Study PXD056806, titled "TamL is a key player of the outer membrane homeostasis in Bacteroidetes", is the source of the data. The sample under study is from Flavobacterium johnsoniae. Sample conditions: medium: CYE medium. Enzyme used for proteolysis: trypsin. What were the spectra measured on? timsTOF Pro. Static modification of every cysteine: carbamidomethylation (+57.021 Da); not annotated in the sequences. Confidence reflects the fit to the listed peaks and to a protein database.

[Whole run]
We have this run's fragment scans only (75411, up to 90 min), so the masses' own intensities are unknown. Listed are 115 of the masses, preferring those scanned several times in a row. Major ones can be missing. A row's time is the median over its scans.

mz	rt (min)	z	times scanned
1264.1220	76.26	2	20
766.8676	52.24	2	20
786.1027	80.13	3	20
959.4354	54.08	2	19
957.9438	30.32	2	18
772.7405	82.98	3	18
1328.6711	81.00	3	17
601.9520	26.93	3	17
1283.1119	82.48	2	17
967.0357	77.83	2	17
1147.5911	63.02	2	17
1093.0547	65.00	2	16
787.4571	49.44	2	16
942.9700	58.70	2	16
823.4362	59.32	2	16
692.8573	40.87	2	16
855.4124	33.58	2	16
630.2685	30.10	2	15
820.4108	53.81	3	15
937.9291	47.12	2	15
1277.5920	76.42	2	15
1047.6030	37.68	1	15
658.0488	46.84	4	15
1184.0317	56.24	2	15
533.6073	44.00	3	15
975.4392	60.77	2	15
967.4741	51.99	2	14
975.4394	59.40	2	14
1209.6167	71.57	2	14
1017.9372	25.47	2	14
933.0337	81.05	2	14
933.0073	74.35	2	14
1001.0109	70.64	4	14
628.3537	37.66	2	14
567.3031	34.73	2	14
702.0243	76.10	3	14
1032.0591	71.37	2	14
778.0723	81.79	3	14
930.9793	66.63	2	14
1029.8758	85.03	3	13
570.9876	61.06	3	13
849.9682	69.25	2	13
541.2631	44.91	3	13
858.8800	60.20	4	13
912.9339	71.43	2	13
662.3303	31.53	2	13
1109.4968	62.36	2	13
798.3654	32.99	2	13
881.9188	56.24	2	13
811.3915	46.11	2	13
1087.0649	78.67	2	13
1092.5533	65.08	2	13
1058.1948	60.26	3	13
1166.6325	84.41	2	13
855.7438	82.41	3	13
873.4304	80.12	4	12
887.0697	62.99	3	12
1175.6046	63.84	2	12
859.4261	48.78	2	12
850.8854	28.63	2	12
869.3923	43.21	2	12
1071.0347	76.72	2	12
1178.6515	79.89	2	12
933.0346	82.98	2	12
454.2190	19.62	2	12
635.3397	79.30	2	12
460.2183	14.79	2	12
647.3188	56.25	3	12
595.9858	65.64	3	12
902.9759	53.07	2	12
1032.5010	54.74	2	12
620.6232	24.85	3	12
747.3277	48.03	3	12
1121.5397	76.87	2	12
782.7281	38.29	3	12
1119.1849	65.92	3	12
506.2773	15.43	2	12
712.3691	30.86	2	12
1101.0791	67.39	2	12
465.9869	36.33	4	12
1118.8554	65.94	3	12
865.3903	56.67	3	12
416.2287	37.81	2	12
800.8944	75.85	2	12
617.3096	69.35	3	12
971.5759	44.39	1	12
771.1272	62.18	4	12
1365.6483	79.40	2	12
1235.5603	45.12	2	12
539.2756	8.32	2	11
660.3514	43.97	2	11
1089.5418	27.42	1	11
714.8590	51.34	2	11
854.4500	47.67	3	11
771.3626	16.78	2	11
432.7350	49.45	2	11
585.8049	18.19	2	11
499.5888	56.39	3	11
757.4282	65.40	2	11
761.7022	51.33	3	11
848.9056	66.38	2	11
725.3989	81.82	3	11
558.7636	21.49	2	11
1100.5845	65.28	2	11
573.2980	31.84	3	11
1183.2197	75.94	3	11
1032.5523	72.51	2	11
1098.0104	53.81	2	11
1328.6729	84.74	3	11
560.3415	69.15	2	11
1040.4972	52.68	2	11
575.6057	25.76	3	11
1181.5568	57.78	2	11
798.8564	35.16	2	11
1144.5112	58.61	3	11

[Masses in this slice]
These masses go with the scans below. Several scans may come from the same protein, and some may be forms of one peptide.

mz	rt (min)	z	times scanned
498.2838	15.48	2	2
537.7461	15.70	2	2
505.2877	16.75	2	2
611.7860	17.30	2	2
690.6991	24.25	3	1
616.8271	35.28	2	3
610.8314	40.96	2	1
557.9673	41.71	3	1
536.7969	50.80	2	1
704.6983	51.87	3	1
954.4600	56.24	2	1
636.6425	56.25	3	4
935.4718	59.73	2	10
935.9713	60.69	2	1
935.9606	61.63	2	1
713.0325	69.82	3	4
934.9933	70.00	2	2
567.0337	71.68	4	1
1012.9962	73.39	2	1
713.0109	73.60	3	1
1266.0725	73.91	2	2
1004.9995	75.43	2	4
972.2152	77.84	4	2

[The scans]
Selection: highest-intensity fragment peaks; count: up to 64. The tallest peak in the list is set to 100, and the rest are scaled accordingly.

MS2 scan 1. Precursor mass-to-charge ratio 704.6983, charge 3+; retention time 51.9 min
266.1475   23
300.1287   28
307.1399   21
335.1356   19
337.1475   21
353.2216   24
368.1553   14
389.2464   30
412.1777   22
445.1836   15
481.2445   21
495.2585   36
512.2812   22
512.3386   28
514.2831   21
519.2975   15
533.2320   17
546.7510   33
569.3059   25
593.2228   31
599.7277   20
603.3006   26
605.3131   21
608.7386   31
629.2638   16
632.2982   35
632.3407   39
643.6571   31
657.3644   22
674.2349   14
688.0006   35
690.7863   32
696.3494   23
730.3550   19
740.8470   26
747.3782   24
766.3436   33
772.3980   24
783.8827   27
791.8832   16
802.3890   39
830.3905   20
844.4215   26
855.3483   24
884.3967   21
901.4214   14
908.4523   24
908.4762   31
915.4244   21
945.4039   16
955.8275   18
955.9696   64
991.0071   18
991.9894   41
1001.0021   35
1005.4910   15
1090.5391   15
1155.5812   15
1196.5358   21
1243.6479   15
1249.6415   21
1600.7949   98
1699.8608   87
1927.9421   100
Proposed sequence: LANNVGYNLTGSYLNEKNK [highly likely, 90%]
Protein: TonB-dependent receptor (Fjoh_2248, A5FHN6)
Fragment annotation: 300.1287: internal ANN | 335.1356: internal GYN | 389.2464: y3 | 495.2585: b5-NH3 | 512.2812: b5 | 569.3059: b6 | 632.3407: y5 | 772.3980: y13++ | 791.8832: y14-H2O++ | 908.4762: y7 | 955.9696: y17-NH3++ | 991.0071: y18-H2O++ | 1249.6415: y11-NH3 | 1600.7949: y14 | 1699.8608: y15 | 1927.9421: y17

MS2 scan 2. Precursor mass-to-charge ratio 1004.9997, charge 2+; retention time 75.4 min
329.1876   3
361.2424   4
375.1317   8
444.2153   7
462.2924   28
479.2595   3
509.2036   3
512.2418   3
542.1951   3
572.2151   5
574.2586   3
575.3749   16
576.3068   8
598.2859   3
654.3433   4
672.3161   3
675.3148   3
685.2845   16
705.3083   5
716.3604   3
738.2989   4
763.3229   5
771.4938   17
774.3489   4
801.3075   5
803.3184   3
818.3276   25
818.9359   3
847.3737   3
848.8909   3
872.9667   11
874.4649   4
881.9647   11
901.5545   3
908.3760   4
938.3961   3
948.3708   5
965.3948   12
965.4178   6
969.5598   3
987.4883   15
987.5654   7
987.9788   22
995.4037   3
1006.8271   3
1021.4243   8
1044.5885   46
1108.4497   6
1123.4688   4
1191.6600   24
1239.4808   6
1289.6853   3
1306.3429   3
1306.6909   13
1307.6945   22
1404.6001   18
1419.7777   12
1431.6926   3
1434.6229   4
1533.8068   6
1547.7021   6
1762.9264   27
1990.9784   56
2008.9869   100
Proposed sequence: DMQTNLDFGTDPVITTLK [almost certain, 99%]
Protein: TonB-dependent receptor (Fjoh_2248, A5FHN6)
Fragment annotation: 361.2424: y3 | 375.1317: b3 | 462.2924: y4 | 572.2151: b5-H2O | 575.3749: y5 | 685.2845: b6-H2O | 771.4938: y7 | 801.3075: b7-NH3 | 818.3276: b7 | 872.9667: y16-H2O++ | 881.9647: y16++ | 948.3708: b8-NH3 | 965.3948: b8 | 969.5598: y9-H2O | 987.5654: y9 | 1044.5885: y10 | 1123.4688: b10 | 1191.6600: y11 | 1306.6909: y12 | 1419.7777: y13 | 1434.6229: b13 | 1533.8068: y14 | 1547.7021: b14 | 1762.9264: y16 | 2008.9869: precursor

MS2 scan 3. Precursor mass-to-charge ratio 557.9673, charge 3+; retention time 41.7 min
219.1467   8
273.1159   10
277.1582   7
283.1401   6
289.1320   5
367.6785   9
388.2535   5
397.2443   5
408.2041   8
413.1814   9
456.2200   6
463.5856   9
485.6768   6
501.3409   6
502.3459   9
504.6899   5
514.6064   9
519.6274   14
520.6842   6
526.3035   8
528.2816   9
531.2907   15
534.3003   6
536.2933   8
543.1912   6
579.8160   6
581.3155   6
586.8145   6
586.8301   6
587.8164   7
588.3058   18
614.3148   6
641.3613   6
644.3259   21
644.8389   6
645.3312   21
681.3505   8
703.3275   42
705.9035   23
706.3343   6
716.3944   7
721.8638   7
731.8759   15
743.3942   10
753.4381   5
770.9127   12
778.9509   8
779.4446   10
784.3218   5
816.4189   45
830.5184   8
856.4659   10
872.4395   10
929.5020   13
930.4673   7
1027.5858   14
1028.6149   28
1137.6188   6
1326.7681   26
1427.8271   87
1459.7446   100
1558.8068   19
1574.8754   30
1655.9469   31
Proposed sequence: IVTADDKLIDGQVER [almost certain, 99%]
Protein: Trigger factor, N-terminal domain protein (Fjoh_1701, A5FJ86)
Fragment annotation: 531.2907: y4 | 586.8145: y10++ | 588.3058: y5 | 644.3259: y11++ | 703.3275: y6 | 721.8638: y13-NH3++ | 743.3942: b7 | 770.9127: y14-H2O++ | 816.4189: y7 | 856.4659: b8 | 929.5020: y8 | 1459.7446: y13 | 1558.8068: y14

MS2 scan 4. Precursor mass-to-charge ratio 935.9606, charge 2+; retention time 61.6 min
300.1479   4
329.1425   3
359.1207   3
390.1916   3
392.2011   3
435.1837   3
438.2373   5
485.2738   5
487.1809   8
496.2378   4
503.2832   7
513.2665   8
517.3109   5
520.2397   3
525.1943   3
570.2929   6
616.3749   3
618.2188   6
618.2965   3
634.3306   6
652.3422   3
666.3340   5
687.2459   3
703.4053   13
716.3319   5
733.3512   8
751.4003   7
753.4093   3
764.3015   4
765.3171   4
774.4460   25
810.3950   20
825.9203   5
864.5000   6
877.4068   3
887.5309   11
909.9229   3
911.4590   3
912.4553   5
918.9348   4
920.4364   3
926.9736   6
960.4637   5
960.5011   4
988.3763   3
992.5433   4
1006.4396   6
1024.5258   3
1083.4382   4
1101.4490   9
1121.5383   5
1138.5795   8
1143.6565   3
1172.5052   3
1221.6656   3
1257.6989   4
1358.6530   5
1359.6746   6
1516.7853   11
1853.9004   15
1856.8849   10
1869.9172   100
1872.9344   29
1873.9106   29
Proposed sequence: LAN[Deamidated]NVGYNLTGSYLNEK [more likely than not, 80%]; or LANN[Deamidated]VGYNLTGSYLNEK [less likely, 15%]
The site of the modification is ambiguous.
Protein: TonB-dependent receptor (Fjoh_2248, A5FHN6)
Fragment annotation (first sequence): 329.1425: internal N[Deamidated]NV | 390.1916: y3 | 485.2738: y4-H2O | 496.2378: b5-NH3 | 503.2832: y4 | 513.2665: b5 | 520.2397: internal YLNE | 570.2929: b6 | 666.3340: y5 | 716.3319: b7-NH3 | 733.3512: b7 | 810.3950: y7 | 911.4590: y8 | 926.9736: precursor-H2O++ | 960.4637: b9 | 1024.5258: y9 | 1121.5383: y10-NH3 | 1138.5795: y10 | 1358.6530: y12

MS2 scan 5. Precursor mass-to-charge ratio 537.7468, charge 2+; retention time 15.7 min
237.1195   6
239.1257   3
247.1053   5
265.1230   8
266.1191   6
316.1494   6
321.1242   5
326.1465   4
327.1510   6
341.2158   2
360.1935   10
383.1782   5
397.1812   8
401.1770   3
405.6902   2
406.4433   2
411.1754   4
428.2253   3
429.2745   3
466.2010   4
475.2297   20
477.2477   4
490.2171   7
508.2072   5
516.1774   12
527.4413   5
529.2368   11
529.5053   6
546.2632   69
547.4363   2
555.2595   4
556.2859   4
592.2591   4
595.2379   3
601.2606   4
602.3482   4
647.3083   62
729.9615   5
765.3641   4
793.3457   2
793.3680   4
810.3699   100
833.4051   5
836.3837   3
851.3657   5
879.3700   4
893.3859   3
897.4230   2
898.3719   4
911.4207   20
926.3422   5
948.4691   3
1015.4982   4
Proposed sequence: YTVSDYNGR [more likely than not, 80%]
Protein: TonB-dependent receptor (SAMN05444388_101576, A0A1M5GUY3), if the peptide is right
Fragment annotation: 237.1195: a2 | 247.1053: b2-H2O | 265.1230: b2 | 397.1812: y7-NH3++ | 405.6902: y7++ | 529.2368: precursor-NH3++ | 793.3457: y7-NH3 | 810.3699: y7 | 911.4207: y8

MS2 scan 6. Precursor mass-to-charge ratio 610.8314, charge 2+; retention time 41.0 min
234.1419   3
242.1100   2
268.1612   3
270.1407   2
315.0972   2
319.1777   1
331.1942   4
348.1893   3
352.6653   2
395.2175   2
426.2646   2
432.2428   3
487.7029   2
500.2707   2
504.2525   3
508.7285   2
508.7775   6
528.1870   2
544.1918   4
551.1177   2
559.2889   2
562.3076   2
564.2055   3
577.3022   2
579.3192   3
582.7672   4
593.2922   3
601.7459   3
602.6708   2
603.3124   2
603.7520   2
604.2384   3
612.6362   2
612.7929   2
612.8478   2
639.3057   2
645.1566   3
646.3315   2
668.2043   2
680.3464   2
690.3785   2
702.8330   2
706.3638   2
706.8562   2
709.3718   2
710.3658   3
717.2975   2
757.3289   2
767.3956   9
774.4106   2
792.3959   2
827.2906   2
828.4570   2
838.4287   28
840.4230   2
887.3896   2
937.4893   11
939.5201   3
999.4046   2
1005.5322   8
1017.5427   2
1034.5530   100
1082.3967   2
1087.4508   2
Proposed sequence: SVPVASTFTPSK [almost certain, 99%]
Protein: TonB-dependent receptor (Fjoh_2248, A5FHN6)
Fragment annotation: 234.1419: y2 | 331.1942: y3 | 432.2428: y4 | 508.7775: y10-H2O++ | 579.3192: y5 | 603.3124: internal PVASTF | 767.3956: y7 | 838.4287: y8 | 937.4893: y9 | 1017.5427: y10-NH3 | 1034.5530: y10

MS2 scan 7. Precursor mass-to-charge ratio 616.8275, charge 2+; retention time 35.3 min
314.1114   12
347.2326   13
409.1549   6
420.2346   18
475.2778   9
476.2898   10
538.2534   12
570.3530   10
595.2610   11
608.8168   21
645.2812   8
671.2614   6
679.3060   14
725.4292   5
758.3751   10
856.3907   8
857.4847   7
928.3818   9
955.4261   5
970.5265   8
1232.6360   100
Proposed sequence: VYNMHLQSIK [almost certain, 99%]
Protein: Metal-dependent hydrolase, endonuclease/exonuclease/phosphatase family (SAMN05444388_103191, A0A1M5KTS8)
Fragment annotation: 347.2326: y3 | 420.2346: y7-NH3++ | 645.2812: b5 | 725.4292: y6 | 758.3751: b6 | 970.5265: y8

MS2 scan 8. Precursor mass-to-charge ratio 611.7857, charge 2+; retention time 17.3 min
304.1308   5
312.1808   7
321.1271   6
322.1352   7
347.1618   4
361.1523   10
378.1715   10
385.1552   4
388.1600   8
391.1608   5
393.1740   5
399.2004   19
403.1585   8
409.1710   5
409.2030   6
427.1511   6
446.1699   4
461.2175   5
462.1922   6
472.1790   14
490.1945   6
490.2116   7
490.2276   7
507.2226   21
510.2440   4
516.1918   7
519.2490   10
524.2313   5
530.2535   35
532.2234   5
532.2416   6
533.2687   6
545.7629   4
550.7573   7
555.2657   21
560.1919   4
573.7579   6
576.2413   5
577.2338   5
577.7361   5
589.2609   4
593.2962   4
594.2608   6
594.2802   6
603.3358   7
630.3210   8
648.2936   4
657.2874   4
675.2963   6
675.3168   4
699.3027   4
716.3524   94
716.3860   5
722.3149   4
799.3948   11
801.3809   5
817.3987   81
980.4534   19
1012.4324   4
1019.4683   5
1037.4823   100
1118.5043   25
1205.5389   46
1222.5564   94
Proposed sequence: NAGYTSVMSHR [almost certain, 99%]
Protein: Enolase (eno, A5FN12)
Fragment annotation: 312.1808: y2 | 388.1600: b4-H2O | 409.1710: internal GYTS | 409.2030: y7++ | 490.1945: b5-NH3 | 507.2226: b5 | 510.2440: y9-H2O++ | 519.2490: y9++ | 530.2535: y4 | 545.7629: y10-H2O++ | 576.2413: b6-H2O | 577.2338: b6-NH3 | 594.2608: b6 | 675.3168: b7-H2O | 716.3524: y6 | 799.3948: y7-H2O | 817.3987: y7 | 980.4534: y8 | 1019.4683: y9-H2O | 1037.4823: y9

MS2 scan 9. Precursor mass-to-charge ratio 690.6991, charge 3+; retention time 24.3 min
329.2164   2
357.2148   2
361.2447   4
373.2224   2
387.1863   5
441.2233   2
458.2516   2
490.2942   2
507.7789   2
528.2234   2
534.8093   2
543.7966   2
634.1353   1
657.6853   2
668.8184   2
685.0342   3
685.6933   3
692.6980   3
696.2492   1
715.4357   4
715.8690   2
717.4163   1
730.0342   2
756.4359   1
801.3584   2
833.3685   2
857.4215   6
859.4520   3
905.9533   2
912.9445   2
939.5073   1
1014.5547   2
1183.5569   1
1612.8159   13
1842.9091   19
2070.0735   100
Proposed sequence: VKETPSLDDAGNQPKETIK [highly likely, 90%]
Protein: TonB-dependent receptor (Fjoh_2248, A5FHN6)
Fragment annotation: 329.2164: a3 | 357.2148: b3 | 361.2447: y3 | 490.2942: y4 | 507.7789: y9++ | 715.4357: y6 | 857.4215: y16++ | 905.9533: b17++ | 912.9445: y17-H2O++ | 939.5073: y8-H2O | 1014.5547: y9 | 1612.8159: y15 | 1842.9091: y17 | 2070.0735: precursor

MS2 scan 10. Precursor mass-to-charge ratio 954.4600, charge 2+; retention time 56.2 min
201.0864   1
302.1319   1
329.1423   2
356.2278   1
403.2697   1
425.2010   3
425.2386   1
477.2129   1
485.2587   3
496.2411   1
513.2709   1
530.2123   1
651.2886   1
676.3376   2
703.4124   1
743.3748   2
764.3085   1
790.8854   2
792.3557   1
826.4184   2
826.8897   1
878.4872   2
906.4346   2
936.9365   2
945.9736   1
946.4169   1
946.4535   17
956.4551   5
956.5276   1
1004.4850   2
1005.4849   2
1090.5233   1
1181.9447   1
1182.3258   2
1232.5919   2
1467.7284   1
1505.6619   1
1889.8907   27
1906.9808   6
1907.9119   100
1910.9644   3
Proposed sequence: QEALAYDLGEDWNQKK [highly likely, 90%]
Protein: Helix-turn-helix domain-containing protein (SAMN05444388_102580, A0A1M5JKJ4)
Fragment annotation: 329.1423: b3 | 403.2697: y3 | 425.2010: b4-NH3 | 496.2411: b5-NH3 | 513.2709: b5 | 676.3376: b6 | 1004.4850: y8 | 1005.4849: y8 13C | 1090.5233: b10 | 1232.5919: y10 | 1505.6619: b13

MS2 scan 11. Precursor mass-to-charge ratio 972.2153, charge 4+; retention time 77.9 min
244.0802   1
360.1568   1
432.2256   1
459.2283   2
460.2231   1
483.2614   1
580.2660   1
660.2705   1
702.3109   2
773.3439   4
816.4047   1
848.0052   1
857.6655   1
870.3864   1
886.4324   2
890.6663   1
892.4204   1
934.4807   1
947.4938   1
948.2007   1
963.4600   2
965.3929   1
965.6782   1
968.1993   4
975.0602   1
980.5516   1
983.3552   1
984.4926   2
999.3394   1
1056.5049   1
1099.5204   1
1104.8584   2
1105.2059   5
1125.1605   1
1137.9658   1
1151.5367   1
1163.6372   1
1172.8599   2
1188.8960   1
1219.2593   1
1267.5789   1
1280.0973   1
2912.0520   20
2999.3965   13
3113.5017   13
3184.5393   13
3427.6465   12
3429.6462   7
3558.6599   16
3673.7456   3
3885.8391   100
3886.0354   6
Proposed sequence: VDIMDQAINTNIIVDHVSGSFEHNYAWDNTEPLK [about even, 60%]
Protein: TonB-dependent receptor (Fjoh_2248, A5FHN6), if the peptide is right
Fragment annotation: 360.1568: internal DIM | 459.2283: b4 | 702.3109: b6 | 773.3439: b7 | 816.4047: y7 | 886.4324: b8 | 984.4926: y8-H2O | 1056.5049: y9-NH3 | 1104.8584: y29+++ | 3113.5017: y27 | 3184.5393: y28 | 3427.6465: y30 | 3558.6599: y31 | 3885.8391: precursor

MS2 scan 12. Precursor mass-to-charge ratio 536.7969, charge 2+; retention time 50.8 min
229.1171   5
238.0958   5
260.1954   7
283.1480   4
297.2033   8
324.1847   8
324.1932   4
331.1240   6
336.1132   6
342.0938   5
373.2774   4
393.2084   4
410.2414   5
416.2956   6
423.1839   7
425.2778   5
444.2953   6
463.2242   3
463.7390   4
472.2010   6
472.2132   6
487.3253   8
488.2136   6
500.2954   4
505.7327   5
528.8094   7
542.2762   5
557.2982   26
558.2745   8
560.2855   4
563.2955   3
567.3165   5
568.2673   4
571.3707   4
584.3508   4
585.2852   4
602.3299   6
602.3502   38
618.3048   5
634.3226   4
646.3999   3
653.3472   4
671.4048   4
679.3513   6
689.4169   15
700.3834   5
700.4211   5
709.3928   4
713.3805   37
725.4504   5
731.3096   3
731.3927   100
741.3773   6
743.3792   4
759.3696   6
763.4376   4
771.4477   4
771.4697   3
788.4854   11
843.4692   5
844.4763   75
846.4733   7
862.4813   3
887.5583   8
Proposed sequence: EVIEDNLLK [almost certain, 99%]
Protein: Helix-turn-helix domain-containing protein (SAMN05444388_102580, A0A1M5JKJ4)
Fragment annotation: 229.1171: b2 | 260.1954: y2 | 324.1932: b3-H2O | 373.2774: y3 | 472.2010: internal IEDN | 487.3253: y4 | 568.2673: b5-H2O | 584.3508: y5-H2O | 602.3502: y5 | 713.3805: y6-H2O | 731.3927: y6 | 844.4763: y7

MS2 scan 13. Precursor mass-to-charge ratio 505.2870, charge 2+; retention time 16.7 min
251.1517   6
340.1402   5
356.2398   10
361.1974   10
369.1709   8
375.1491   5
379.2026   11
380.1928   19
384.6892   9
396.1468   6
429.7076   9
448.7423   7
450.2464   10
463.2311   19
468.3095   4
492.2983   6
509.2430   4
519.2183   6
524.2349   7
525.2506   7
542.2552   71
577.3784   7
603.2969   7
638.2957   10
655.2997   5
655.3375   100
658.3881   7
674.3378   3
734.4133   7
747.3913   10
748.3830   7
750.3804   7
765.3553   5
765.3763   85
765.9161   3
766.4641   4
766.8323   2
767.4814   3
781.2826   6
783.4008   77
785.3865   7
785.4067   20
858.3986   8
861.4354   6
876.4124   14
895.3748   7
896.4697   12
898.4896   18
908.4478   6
Proposed sequence: IIQLHEEK [almost certain, 98%]
Protein: Helix-turn-helix domain-containing protein (SAMN05444388_102580, A0A1M5JKJ4)
Fragment annotation: 380.1928: internal LHE | 396.1468: internal HEE | 448.7423: y7++ | 468.3095: b4 | 524.2349: y4-H2O | 542.2552: y4 | 655.3375: y5 | 734.4133: b6 | 765.3763: y6-H2O | 783.4008: y6 | 896.4697: y7

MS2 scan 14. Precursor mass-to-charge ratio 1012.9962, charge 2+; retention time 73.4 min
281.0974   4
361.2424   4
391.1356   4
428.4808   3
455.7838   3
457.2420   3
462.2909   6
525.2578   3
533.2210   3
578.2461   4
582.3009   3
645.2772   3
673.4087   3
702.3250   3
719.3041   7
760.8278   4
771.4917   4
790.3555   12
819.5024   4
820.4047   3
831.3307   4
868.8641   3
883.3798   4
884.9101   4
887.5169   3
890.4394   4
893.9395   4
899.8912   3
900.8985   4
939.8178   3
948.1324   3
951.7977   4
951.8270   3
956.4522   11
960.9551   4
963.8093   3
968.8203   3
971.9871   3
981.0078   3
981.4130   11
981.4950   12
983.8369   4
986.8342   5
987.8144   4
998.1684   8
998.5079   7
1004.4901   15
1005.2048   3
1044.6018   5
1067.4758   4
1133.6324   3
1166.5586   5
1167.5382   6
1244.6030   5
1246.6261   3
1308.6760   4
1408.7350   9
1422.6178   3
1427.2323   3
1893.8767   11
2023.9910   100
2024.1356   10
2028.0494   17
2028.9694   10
Compared with scan 2, this peptide measures about 15.99 Da heavier. Shared peaks include scan 2's y3, y4, y7 and y10.
Proposed sequence: DM[Oxidation]QTNLDFGTDPVITTLK [highly likely, 90%]
Protein: TonB-dependent receptor (Fjoh_2248, A5FHN6)
Fragment annotation: 361.2424: y3 | 391.1356: b3 | 462.2909: y4 | 719.3041: b6 | 771.4917: y7 | 981.4130: b8 | 1004.4901: precursor-NH3++ | 1044.6018: y10

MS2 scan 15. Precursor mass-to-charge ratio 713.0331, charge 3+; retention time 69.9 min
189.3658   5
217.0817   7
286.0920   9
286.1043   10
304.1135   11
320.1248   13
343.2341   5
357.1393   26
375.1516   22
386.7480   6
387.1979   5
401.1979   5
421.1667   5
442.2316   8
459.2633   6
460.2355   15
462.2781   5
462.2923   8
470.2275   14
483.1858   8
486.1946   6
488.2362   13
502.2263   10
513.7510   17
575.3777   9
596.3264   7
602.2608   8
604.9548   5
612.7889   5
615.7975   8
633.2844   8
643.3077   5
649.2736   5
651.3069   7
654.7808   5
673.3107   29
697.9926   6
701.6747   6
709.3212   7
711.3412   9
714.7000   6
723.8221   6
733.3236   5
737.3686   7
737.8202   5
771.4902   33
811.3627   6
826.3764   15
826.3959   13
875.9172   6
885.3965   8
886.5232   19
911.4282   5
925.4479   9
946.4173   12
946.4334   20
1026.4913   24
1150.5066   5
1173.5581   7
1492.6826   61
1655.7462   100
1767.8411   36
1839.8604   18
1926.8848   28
Relative to scan 2, this peptide measures about 128.09 Da heavier. The peaks in common include that scan's y4, y5 and y7. Shifted by that mass: scan 2's b7 to 946.4334 (b8 here).
Proposed sequence: KDMQTNLDFGTDPVITTLK [highly likely, 90%]
Protein: TonB-dependent receptor (Fjoh_2248, A5FHN6)
Fragment annotation: 343.2341: y3-H2O | 462.2923: y4 | 486.1946: b4-NH3 | 575.3777: y5 | 596.3264: y11++ | 723.8221: b13-NH3++ | 771.4902: y7 | 886.5232: y8 | 946.4334: b8 | 1150.5066: b10

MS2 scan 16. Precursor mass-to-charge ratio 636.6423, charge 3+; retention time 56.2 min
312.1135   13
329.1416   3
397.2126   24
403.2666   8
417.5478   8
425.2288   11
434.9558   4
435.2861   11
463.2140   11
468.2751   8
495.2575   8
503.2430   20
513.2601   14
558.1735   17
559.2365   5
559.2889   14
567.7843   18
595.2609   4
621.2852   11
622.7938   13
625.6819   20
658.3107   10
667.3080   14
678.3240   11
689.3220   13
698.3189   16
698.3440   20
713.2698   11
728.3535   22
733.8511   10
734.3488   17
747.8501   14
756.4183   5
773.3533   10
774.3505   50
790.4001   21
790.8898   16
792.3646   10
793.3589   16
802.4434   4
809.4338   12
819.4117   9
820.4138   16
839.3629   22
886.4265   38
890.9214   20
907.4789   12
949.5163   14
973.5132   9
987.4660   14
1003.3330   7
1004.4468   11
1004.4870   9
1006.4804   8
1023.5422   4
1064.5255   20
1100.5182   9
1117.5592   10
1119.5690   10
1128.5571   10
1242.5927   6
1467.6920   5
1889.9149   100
The same neutral mass as scan 10, in a different charge state and at about the same time. Shared peaks include scan 10's b3, b5, y3 and y8.
Proposed sequence: QEALAYDLGEDWNQKK [highly likely, 90%]
Protein: Helix-turn-helix domain-containing protein (SAMN05444388_102580, A0A1M5JKJ4)
Fragment annotation: 312.1135: b3-NH3 | 329.1416: b3 | 403.2666: y3 | 495.2575: b5-H2O | 513.2601: b5 | 559.2889: y9++ | 658.3107: b6-H2O | 689.3220: y11-H2O++ | 698.3189: y11++ | 733.8511: y12++ | 734.3488: y12++ 13C | 773.3533: b7-H2O | 790.4001: y13++ | 886.4265: b8-H2O | 987.4660: y8-NH3 | 1004.4870: y8 | 1100.5182: y9-NH3 | 1117.5592: y9

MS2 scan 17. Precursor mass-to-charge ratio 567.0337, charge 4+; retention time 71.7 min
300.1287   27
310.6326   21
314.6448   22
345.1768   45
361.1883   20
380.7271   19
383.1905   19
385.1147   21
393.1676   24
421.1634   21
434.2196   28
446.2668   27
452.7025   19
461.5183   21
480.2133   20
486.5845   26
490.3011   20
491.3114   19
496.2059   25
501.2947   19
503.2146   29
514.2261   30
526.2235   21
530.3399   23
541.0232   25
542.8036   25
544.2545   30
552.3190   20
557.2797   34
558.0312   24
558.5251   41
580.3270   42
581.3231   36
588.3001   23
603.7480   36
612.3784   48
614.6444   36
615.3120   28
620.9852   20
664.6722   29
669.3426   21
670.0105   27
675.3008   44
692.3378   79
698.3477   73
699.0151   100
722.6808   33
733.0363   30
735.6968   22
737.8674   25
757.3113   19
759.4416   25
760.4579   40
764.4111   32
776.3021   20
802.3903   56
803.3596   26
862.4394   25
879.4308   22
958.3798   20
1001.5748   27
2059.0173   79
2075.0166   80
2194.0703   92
Proposed sequence: ATSFTHAMQMGTEIFHSLKK [highly likely, 90%]
Protein: Enolase (eno, A5FN12)
Fragment annotation: 501.2947: y8++ | 542.8036: y9-H2O++ | 580.3270: y10++ | 612.3784: y5 | 669.3426: y17+++ | 698.3477: y18+++ | 759.4416: y6 | 802.3903: y14-NH3++ | 879.4308: y15++ | 1001.5748: y8 | 2075.0166: y18-H2O | 2194.0703: y19

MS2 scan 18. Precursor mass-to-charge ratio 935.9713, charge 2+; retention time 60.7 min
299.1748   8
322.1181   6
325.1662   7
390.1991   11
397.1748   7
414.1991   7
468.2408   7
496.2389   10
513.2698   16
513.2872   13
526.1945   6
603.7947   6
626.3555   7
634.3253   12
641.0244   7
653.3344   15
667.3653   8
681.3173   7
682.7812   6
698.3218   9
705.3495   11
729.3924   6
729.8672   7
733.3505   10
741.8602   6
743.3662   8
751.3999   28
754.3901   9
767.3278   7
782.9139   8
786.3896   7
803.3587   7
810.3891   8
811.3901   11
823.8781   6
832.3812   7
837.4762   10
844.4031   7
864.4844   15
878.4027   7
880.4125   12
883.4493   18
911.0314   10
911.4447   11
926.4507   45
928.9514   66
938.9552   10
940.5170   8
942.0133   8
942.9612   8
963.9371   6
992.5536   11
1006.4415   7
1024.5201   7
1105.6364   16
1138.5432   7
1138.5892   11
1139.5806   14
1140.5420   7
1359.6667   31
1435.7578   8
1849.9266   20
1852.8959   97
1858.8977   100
Proposed sequence: LAN[Deamidated]NVGYNLTGSYLNEK [about even, 60%]; or LANN[Deamidated]VGYNLTGSYLNEK [less likely, 25%]
The site of the modification is ambiguous.
Protein: TonB-dependent receptor (Fjoh_2248, A5FHN6), if the peptide is right
Fragment annotation (first sequence): 390.1991: y3 | 397.1748: b4-NH3 | 414.1991: b4 | 496.2389: b5-NH3 | 513.2698: b5 | 733.3505: b7 | 786.3896: y14++ | 810.3891: y7 | 911.4447: y8 | 1024.5201: y9 | 1138.5892: y10

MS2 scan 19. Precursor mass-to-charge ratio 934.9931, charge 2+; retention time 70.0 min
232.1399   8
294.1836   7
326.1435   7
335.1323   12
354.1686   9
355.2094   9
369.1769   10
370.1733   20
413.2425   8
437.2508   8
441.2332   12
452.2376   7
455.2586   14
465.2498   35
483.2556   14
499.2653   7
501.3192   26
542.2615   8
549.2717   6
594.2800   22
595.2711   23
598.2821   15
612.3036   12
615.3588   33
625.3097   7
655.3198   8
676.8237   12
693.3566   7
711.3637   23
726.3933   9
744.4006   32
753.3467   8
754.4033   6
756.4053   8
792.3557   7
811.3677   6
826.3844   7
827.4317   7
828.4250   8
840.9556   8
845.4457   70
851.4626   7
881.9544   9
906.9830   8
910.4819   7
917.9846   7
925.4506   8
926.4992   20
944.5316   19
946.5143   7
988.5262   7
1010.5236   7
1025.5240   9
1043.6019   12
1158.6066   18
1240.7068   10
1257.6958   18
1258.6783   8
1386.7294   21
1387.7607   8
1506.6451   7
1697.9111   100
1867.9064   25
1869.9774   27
Proposed sequence: GNPTIEVDVVTENGVLGR [almost certain, 99%]
Protein: Enolase (eno, A5FN12)
Fragment annotation: 232.1399: y2 | 370.1733: b4 | 413.2425: internal VDVV | 441.2332: internal PTIE | 465.2498: b5-H2O | 483.2556: b5 | 501.3192: y5 | 594.2800: b6-H2O | 595.2711: b6-NH3 | 612.3036: b6 | 615.3588: y6 | 693.3566: b7-H2O | 711.3637: b7 | 726.3933: y7-H2O | 744.4006: y7 | 826.3844: b8 | 827.4317: y8-H2O | 828.4250: y8-NH3 | 840.9556: y16-NH3++ | 845.4457: y8 | 925.4506: b9 | 926.4992: y9-H2O | 944.5316: y9 | 1043.6019: y10 | 1158.6066: y11 | 1257.6958: y12 | 1386.7294: y13 | 1697.9111: y16

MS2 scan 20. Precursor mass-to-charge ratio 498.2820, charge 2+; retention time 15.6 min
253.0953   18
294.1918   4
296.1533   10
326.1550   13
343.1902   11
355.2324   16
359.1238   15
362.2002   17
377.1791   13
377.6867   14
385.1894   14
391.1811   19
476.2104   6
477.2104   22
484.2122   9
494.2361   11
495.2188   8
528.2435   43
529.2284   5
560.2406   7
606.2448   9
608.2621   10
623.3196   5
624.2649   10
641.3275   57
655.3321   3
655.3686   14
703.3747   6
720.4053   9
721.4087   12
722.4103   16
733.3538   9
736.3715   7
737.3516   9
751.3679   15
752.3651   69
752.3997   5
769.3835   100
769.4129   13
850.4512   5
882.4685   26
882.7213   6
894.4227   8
Proposed sequence: IIQLHDEK [almost certain, 99%]
Protein: a variant or close relative of Helix-turn-helix domain-containing protein (SAMN05444388_102580, A0A1M5JKJ4)
Fragment annotation: 253.0953: internal HD | 294.1918: b5-H2O++ | 355.2324: b3 | 385.1894: y6++ | 391.1811: y3 | 494.2361: internal QLHD | 495.2188: internal LHDE | 528.2435: y4 | 623.3196: y5-H2O | 641.3275: y5 | 703.3747: b6-NH3 | 720.4053: b6 | 751.3679: y6-H2O | 752.3651: y6-NH3 | 769.3835: y6 | 882.4685: y7

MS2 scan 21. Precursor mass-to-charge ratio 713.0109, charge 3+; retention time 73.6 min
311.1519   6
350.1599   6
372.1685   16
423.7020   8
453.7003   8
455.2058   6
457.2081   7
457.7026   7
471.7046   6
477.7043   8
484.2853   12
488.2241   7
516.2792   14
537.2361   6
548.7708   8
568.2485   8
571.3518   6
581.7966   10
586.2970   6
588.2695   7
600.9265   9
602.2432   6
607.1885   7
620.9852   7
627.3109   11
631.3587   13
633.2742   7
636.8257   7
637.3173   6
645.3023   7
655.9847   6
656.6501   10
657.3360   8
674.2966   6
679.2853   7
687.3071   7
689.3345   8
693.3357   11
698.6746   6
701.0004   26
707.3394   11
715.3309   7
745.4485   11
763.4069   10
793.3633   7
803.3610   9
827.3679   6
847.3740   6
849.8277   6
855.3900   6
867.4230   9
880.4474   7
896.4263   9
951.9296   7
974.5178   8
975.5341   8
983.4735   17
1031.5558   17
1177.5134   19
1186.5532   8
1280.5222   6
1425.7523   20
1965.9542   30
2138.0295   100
Relative to scan 17, the neutral mass is about 128.09 Da lighter. Moved by the same mass, divided by the ion's charge: scan 17's y5 to 484.2853 (y4 here), y6 to 631.3587 (y5 here), y10++ to 516.2792 (y9++ here).
Proposed sequence: ATSFTHAMQMGTEIFHSLK [highly likely, 90%]
Protein: Enolase (eno, A5FN12)
Fragment annotation: 484.2853: y4 | 488.2241: b9++ | 516.2792: y9++ | 581.7966: y10++ | 631.3587: y5 | 636.8257: y11-H2O++ | 637.3173: y11-NH3++ | 645.3023: b6 | 689.3345: y18+++ | 707.3394: precursor-NH3+++ | 827.3679: b15++ | 847.3740: b8 | 974.5178: y8 | 1031.5558: y9

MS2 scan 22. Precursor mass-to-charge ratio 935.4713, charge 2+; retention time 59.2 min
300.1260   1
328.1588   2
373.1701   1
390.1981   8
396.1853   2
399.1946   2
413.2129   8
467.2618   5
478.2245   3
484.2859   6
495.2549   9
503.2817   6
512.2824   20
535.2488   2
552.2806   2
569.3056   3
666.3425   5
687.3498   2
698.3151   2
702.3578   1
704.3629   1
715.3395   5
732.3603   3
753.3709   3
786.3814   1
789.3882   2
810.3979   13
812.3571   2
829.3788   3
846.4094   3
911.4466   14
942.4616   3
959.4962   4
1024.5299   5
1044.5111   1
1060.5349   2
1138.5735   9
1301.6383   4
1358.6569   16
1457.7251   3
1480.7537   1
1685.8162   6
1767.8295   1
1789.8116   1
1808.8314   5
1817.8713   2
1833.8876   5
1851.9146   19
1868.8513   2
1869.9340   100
Relative to scan 1, this peptide measures about 242.15 Da lighter. Shared peaks include scan 1's b5 and b6. Moved by the same mass: that scan's y5 to 390.1981 (y3 here), y7 to 666.3425 (y5 here), y14 to 1358.6569 (y12 here), y15 to 1457.7251 (y13 here), y17 to 1685.8162 (y15 here).
Proposed sequence: LANNVGYNLTGSYLNEK [almost certain, 99%]
Protein: TonB-dependent receptor (Fjoh_2248, A5FHN6)
Fragment annotation: 328.1588: internal NNV | 373.1701: y3-NH3 | 390.1981: y3 | 396.1853: b4-NH3 | 413.2129: b4 | 484.2859: a5 | 495.2549: b5-NH3 | 503.2817: y4 | 512.2824: b5 | 552.2806: b6-NH3 | 569.3056: b6 | 666.3425: y5 | 715.3395: b7-NH3 | 732.3603: b7 | 753.3709: y6 | 786.3814: y14++ | 810.3979: y7 | 829.3788: b8-NH3 | 846.4094: b8 | 911.4466: y8 | 942.4616: b9-NH3 | 959.4962: b9 | 1024.5299: y9 | 1060.5349: b10 | 1138.5735: y10 | 1301.6383: y11 | 1358.6569: y12 | 1457.7251: y13 | 1480.7537: b14 | 1685.8162: y15 | 1869.9340: precursor

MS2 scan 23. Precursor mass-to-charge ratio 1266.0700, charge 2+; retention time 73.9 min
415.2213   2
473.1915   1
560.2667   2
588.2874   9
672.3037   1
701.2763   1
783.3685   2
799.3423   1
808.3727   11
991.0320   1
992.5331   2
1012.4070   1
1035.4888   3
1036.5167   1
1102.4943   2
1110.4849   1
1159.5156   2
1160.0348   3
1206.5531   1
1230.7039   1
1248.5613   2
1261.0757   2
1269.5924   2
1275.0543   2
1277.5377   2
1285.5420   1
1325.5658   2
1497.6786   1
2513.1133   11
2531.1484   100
Proposed sequence: DVNLNDEFYDTGLNIGYGQNNR [about even, 60%]
Protein: TonB-dependent receptor (Fjoh_2248, A5FHN6), if the peptide is right
Fragment annotation: 588.2874: y5 | 808.3727: y7 | 1035.4888: y9 | 1110.4849: b9 | 2531.1484: precursor

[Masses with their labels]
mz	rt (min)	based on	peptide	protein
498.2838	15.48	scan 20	IIQLHDEK	a variant or close relative of Helix-turn-helix domain-containing protein (A0A1M5JKJ4)
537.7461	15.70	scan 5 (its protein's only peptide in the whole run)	YTVSDYNGR (uncertain)	TonB-dependent receptor (A0A1M5GUY3), if the peptide is right (rests on one peptide)
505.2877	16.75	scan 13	IIQLHEEK	Helix-turn-helix domain-containing protein (A0A1M5JKJ4)
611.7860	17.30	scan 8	NAGYTSVMSHR	eno
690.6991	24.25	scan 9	VKETPSLDDAGNQPKETIK	TonB-dependent receptor (A5FHN6)
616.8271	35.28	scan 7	VYNMHLQSIK	Metal-dependent hydrolase, endonuclease/exonuclease/phosphatase family (A0A1M5KTS8)
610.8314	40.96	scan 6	SVPVASTFTPSK	TonB-dependent receptor (A5FHN6)
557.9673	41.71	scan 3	IVTADDKLIDGQVER	Trigger factor, N-terminal domain protein (A5FJ86)
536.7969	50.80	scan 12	EVIEDNLLK	Helix-turn-helix domain-containing protein (A0A1M5JKJ4)
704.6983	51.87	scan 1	LANNVGYNLTGSYLNEKNK	TonB-dependent receptor (A5FHN6)
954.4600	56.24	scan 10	QEALAYDLGEDWNQKK	Helix-turn-helix domain-containing protein (A0A1M5JKJ4)
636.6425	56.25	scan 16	QEALAYDLGEDWNQKK	Helix-turn-helix domain-containing protein (A0A1M5JKJ4)
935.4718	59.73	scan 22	LANNVGYNLTGSYLNEK	TonB-dependent receptor (A5FHN6)
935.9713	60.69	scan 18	LAN[Deamidated]NVGYNLTGSYLNEK (uncertain)	TonB-dependent receptor (A5FHN6), if the peptide is right
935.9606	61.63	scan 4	LAN[Deamidated]NVGYNLTGSYLNEK (site uncertain)	TonB-dependent receptor (A5FHN6)
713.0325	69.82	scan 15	KDMQTNLDFGTDPVITTLK	TonB-dependent receptor (A5FHN6)
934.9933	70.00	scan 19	GNPTIEVDVVTENGVLGR	eno
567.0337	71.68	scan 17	ATSFTHAMQMGTEIFHSLKK	eno
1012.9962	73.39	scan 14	DM[Oxidation]QTNLDFGTDPVITTLK	TonB-dependent receptor (A5FHN6)
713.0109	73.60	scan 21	ATSFTHAMQMGTEIFHSLK	eno
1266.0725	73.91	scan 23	DVNLNDEFYDTGLNIGYGQNNR (uncertain)	TonB-dependent receptor (A5FHN6), if the peptide is right
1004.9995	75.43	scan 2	DMQTNLDFGTDPVITTLK	TonB-dependent receptor (A5FHN6)
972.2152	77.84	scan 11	VDIMDQAINTNIIVDHVSGSFEHNYAWDNTEPLK (uncertain)	TonB-dependent receptor (A5FHN6), if the peptide is right

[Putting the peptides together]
- Scans 1, 2, 4, 6, 9, 14, 15 and 22: 6 peptides of TonB-dependent receptor (Fjoh_2248, A5FHN6). These scans cover residues 52-70, 75-86, 396-414 and 513-531 of its 585 residues. Scans 11, 18 and 23 may belong here too.
- Scans 8, 17, 19 and 21: 4 peptides of Enolase (eno, A5FN12). These scans cover residues 17-34, 171-190 and 360-370 of its 430 residues.
- Scans 10, 12, 13, 16 and 20: 4 peptides of Helix-turn-helix domain-containing protein (SAMN05444388_102580, A0A1M5JKJ4) or of its close relatives.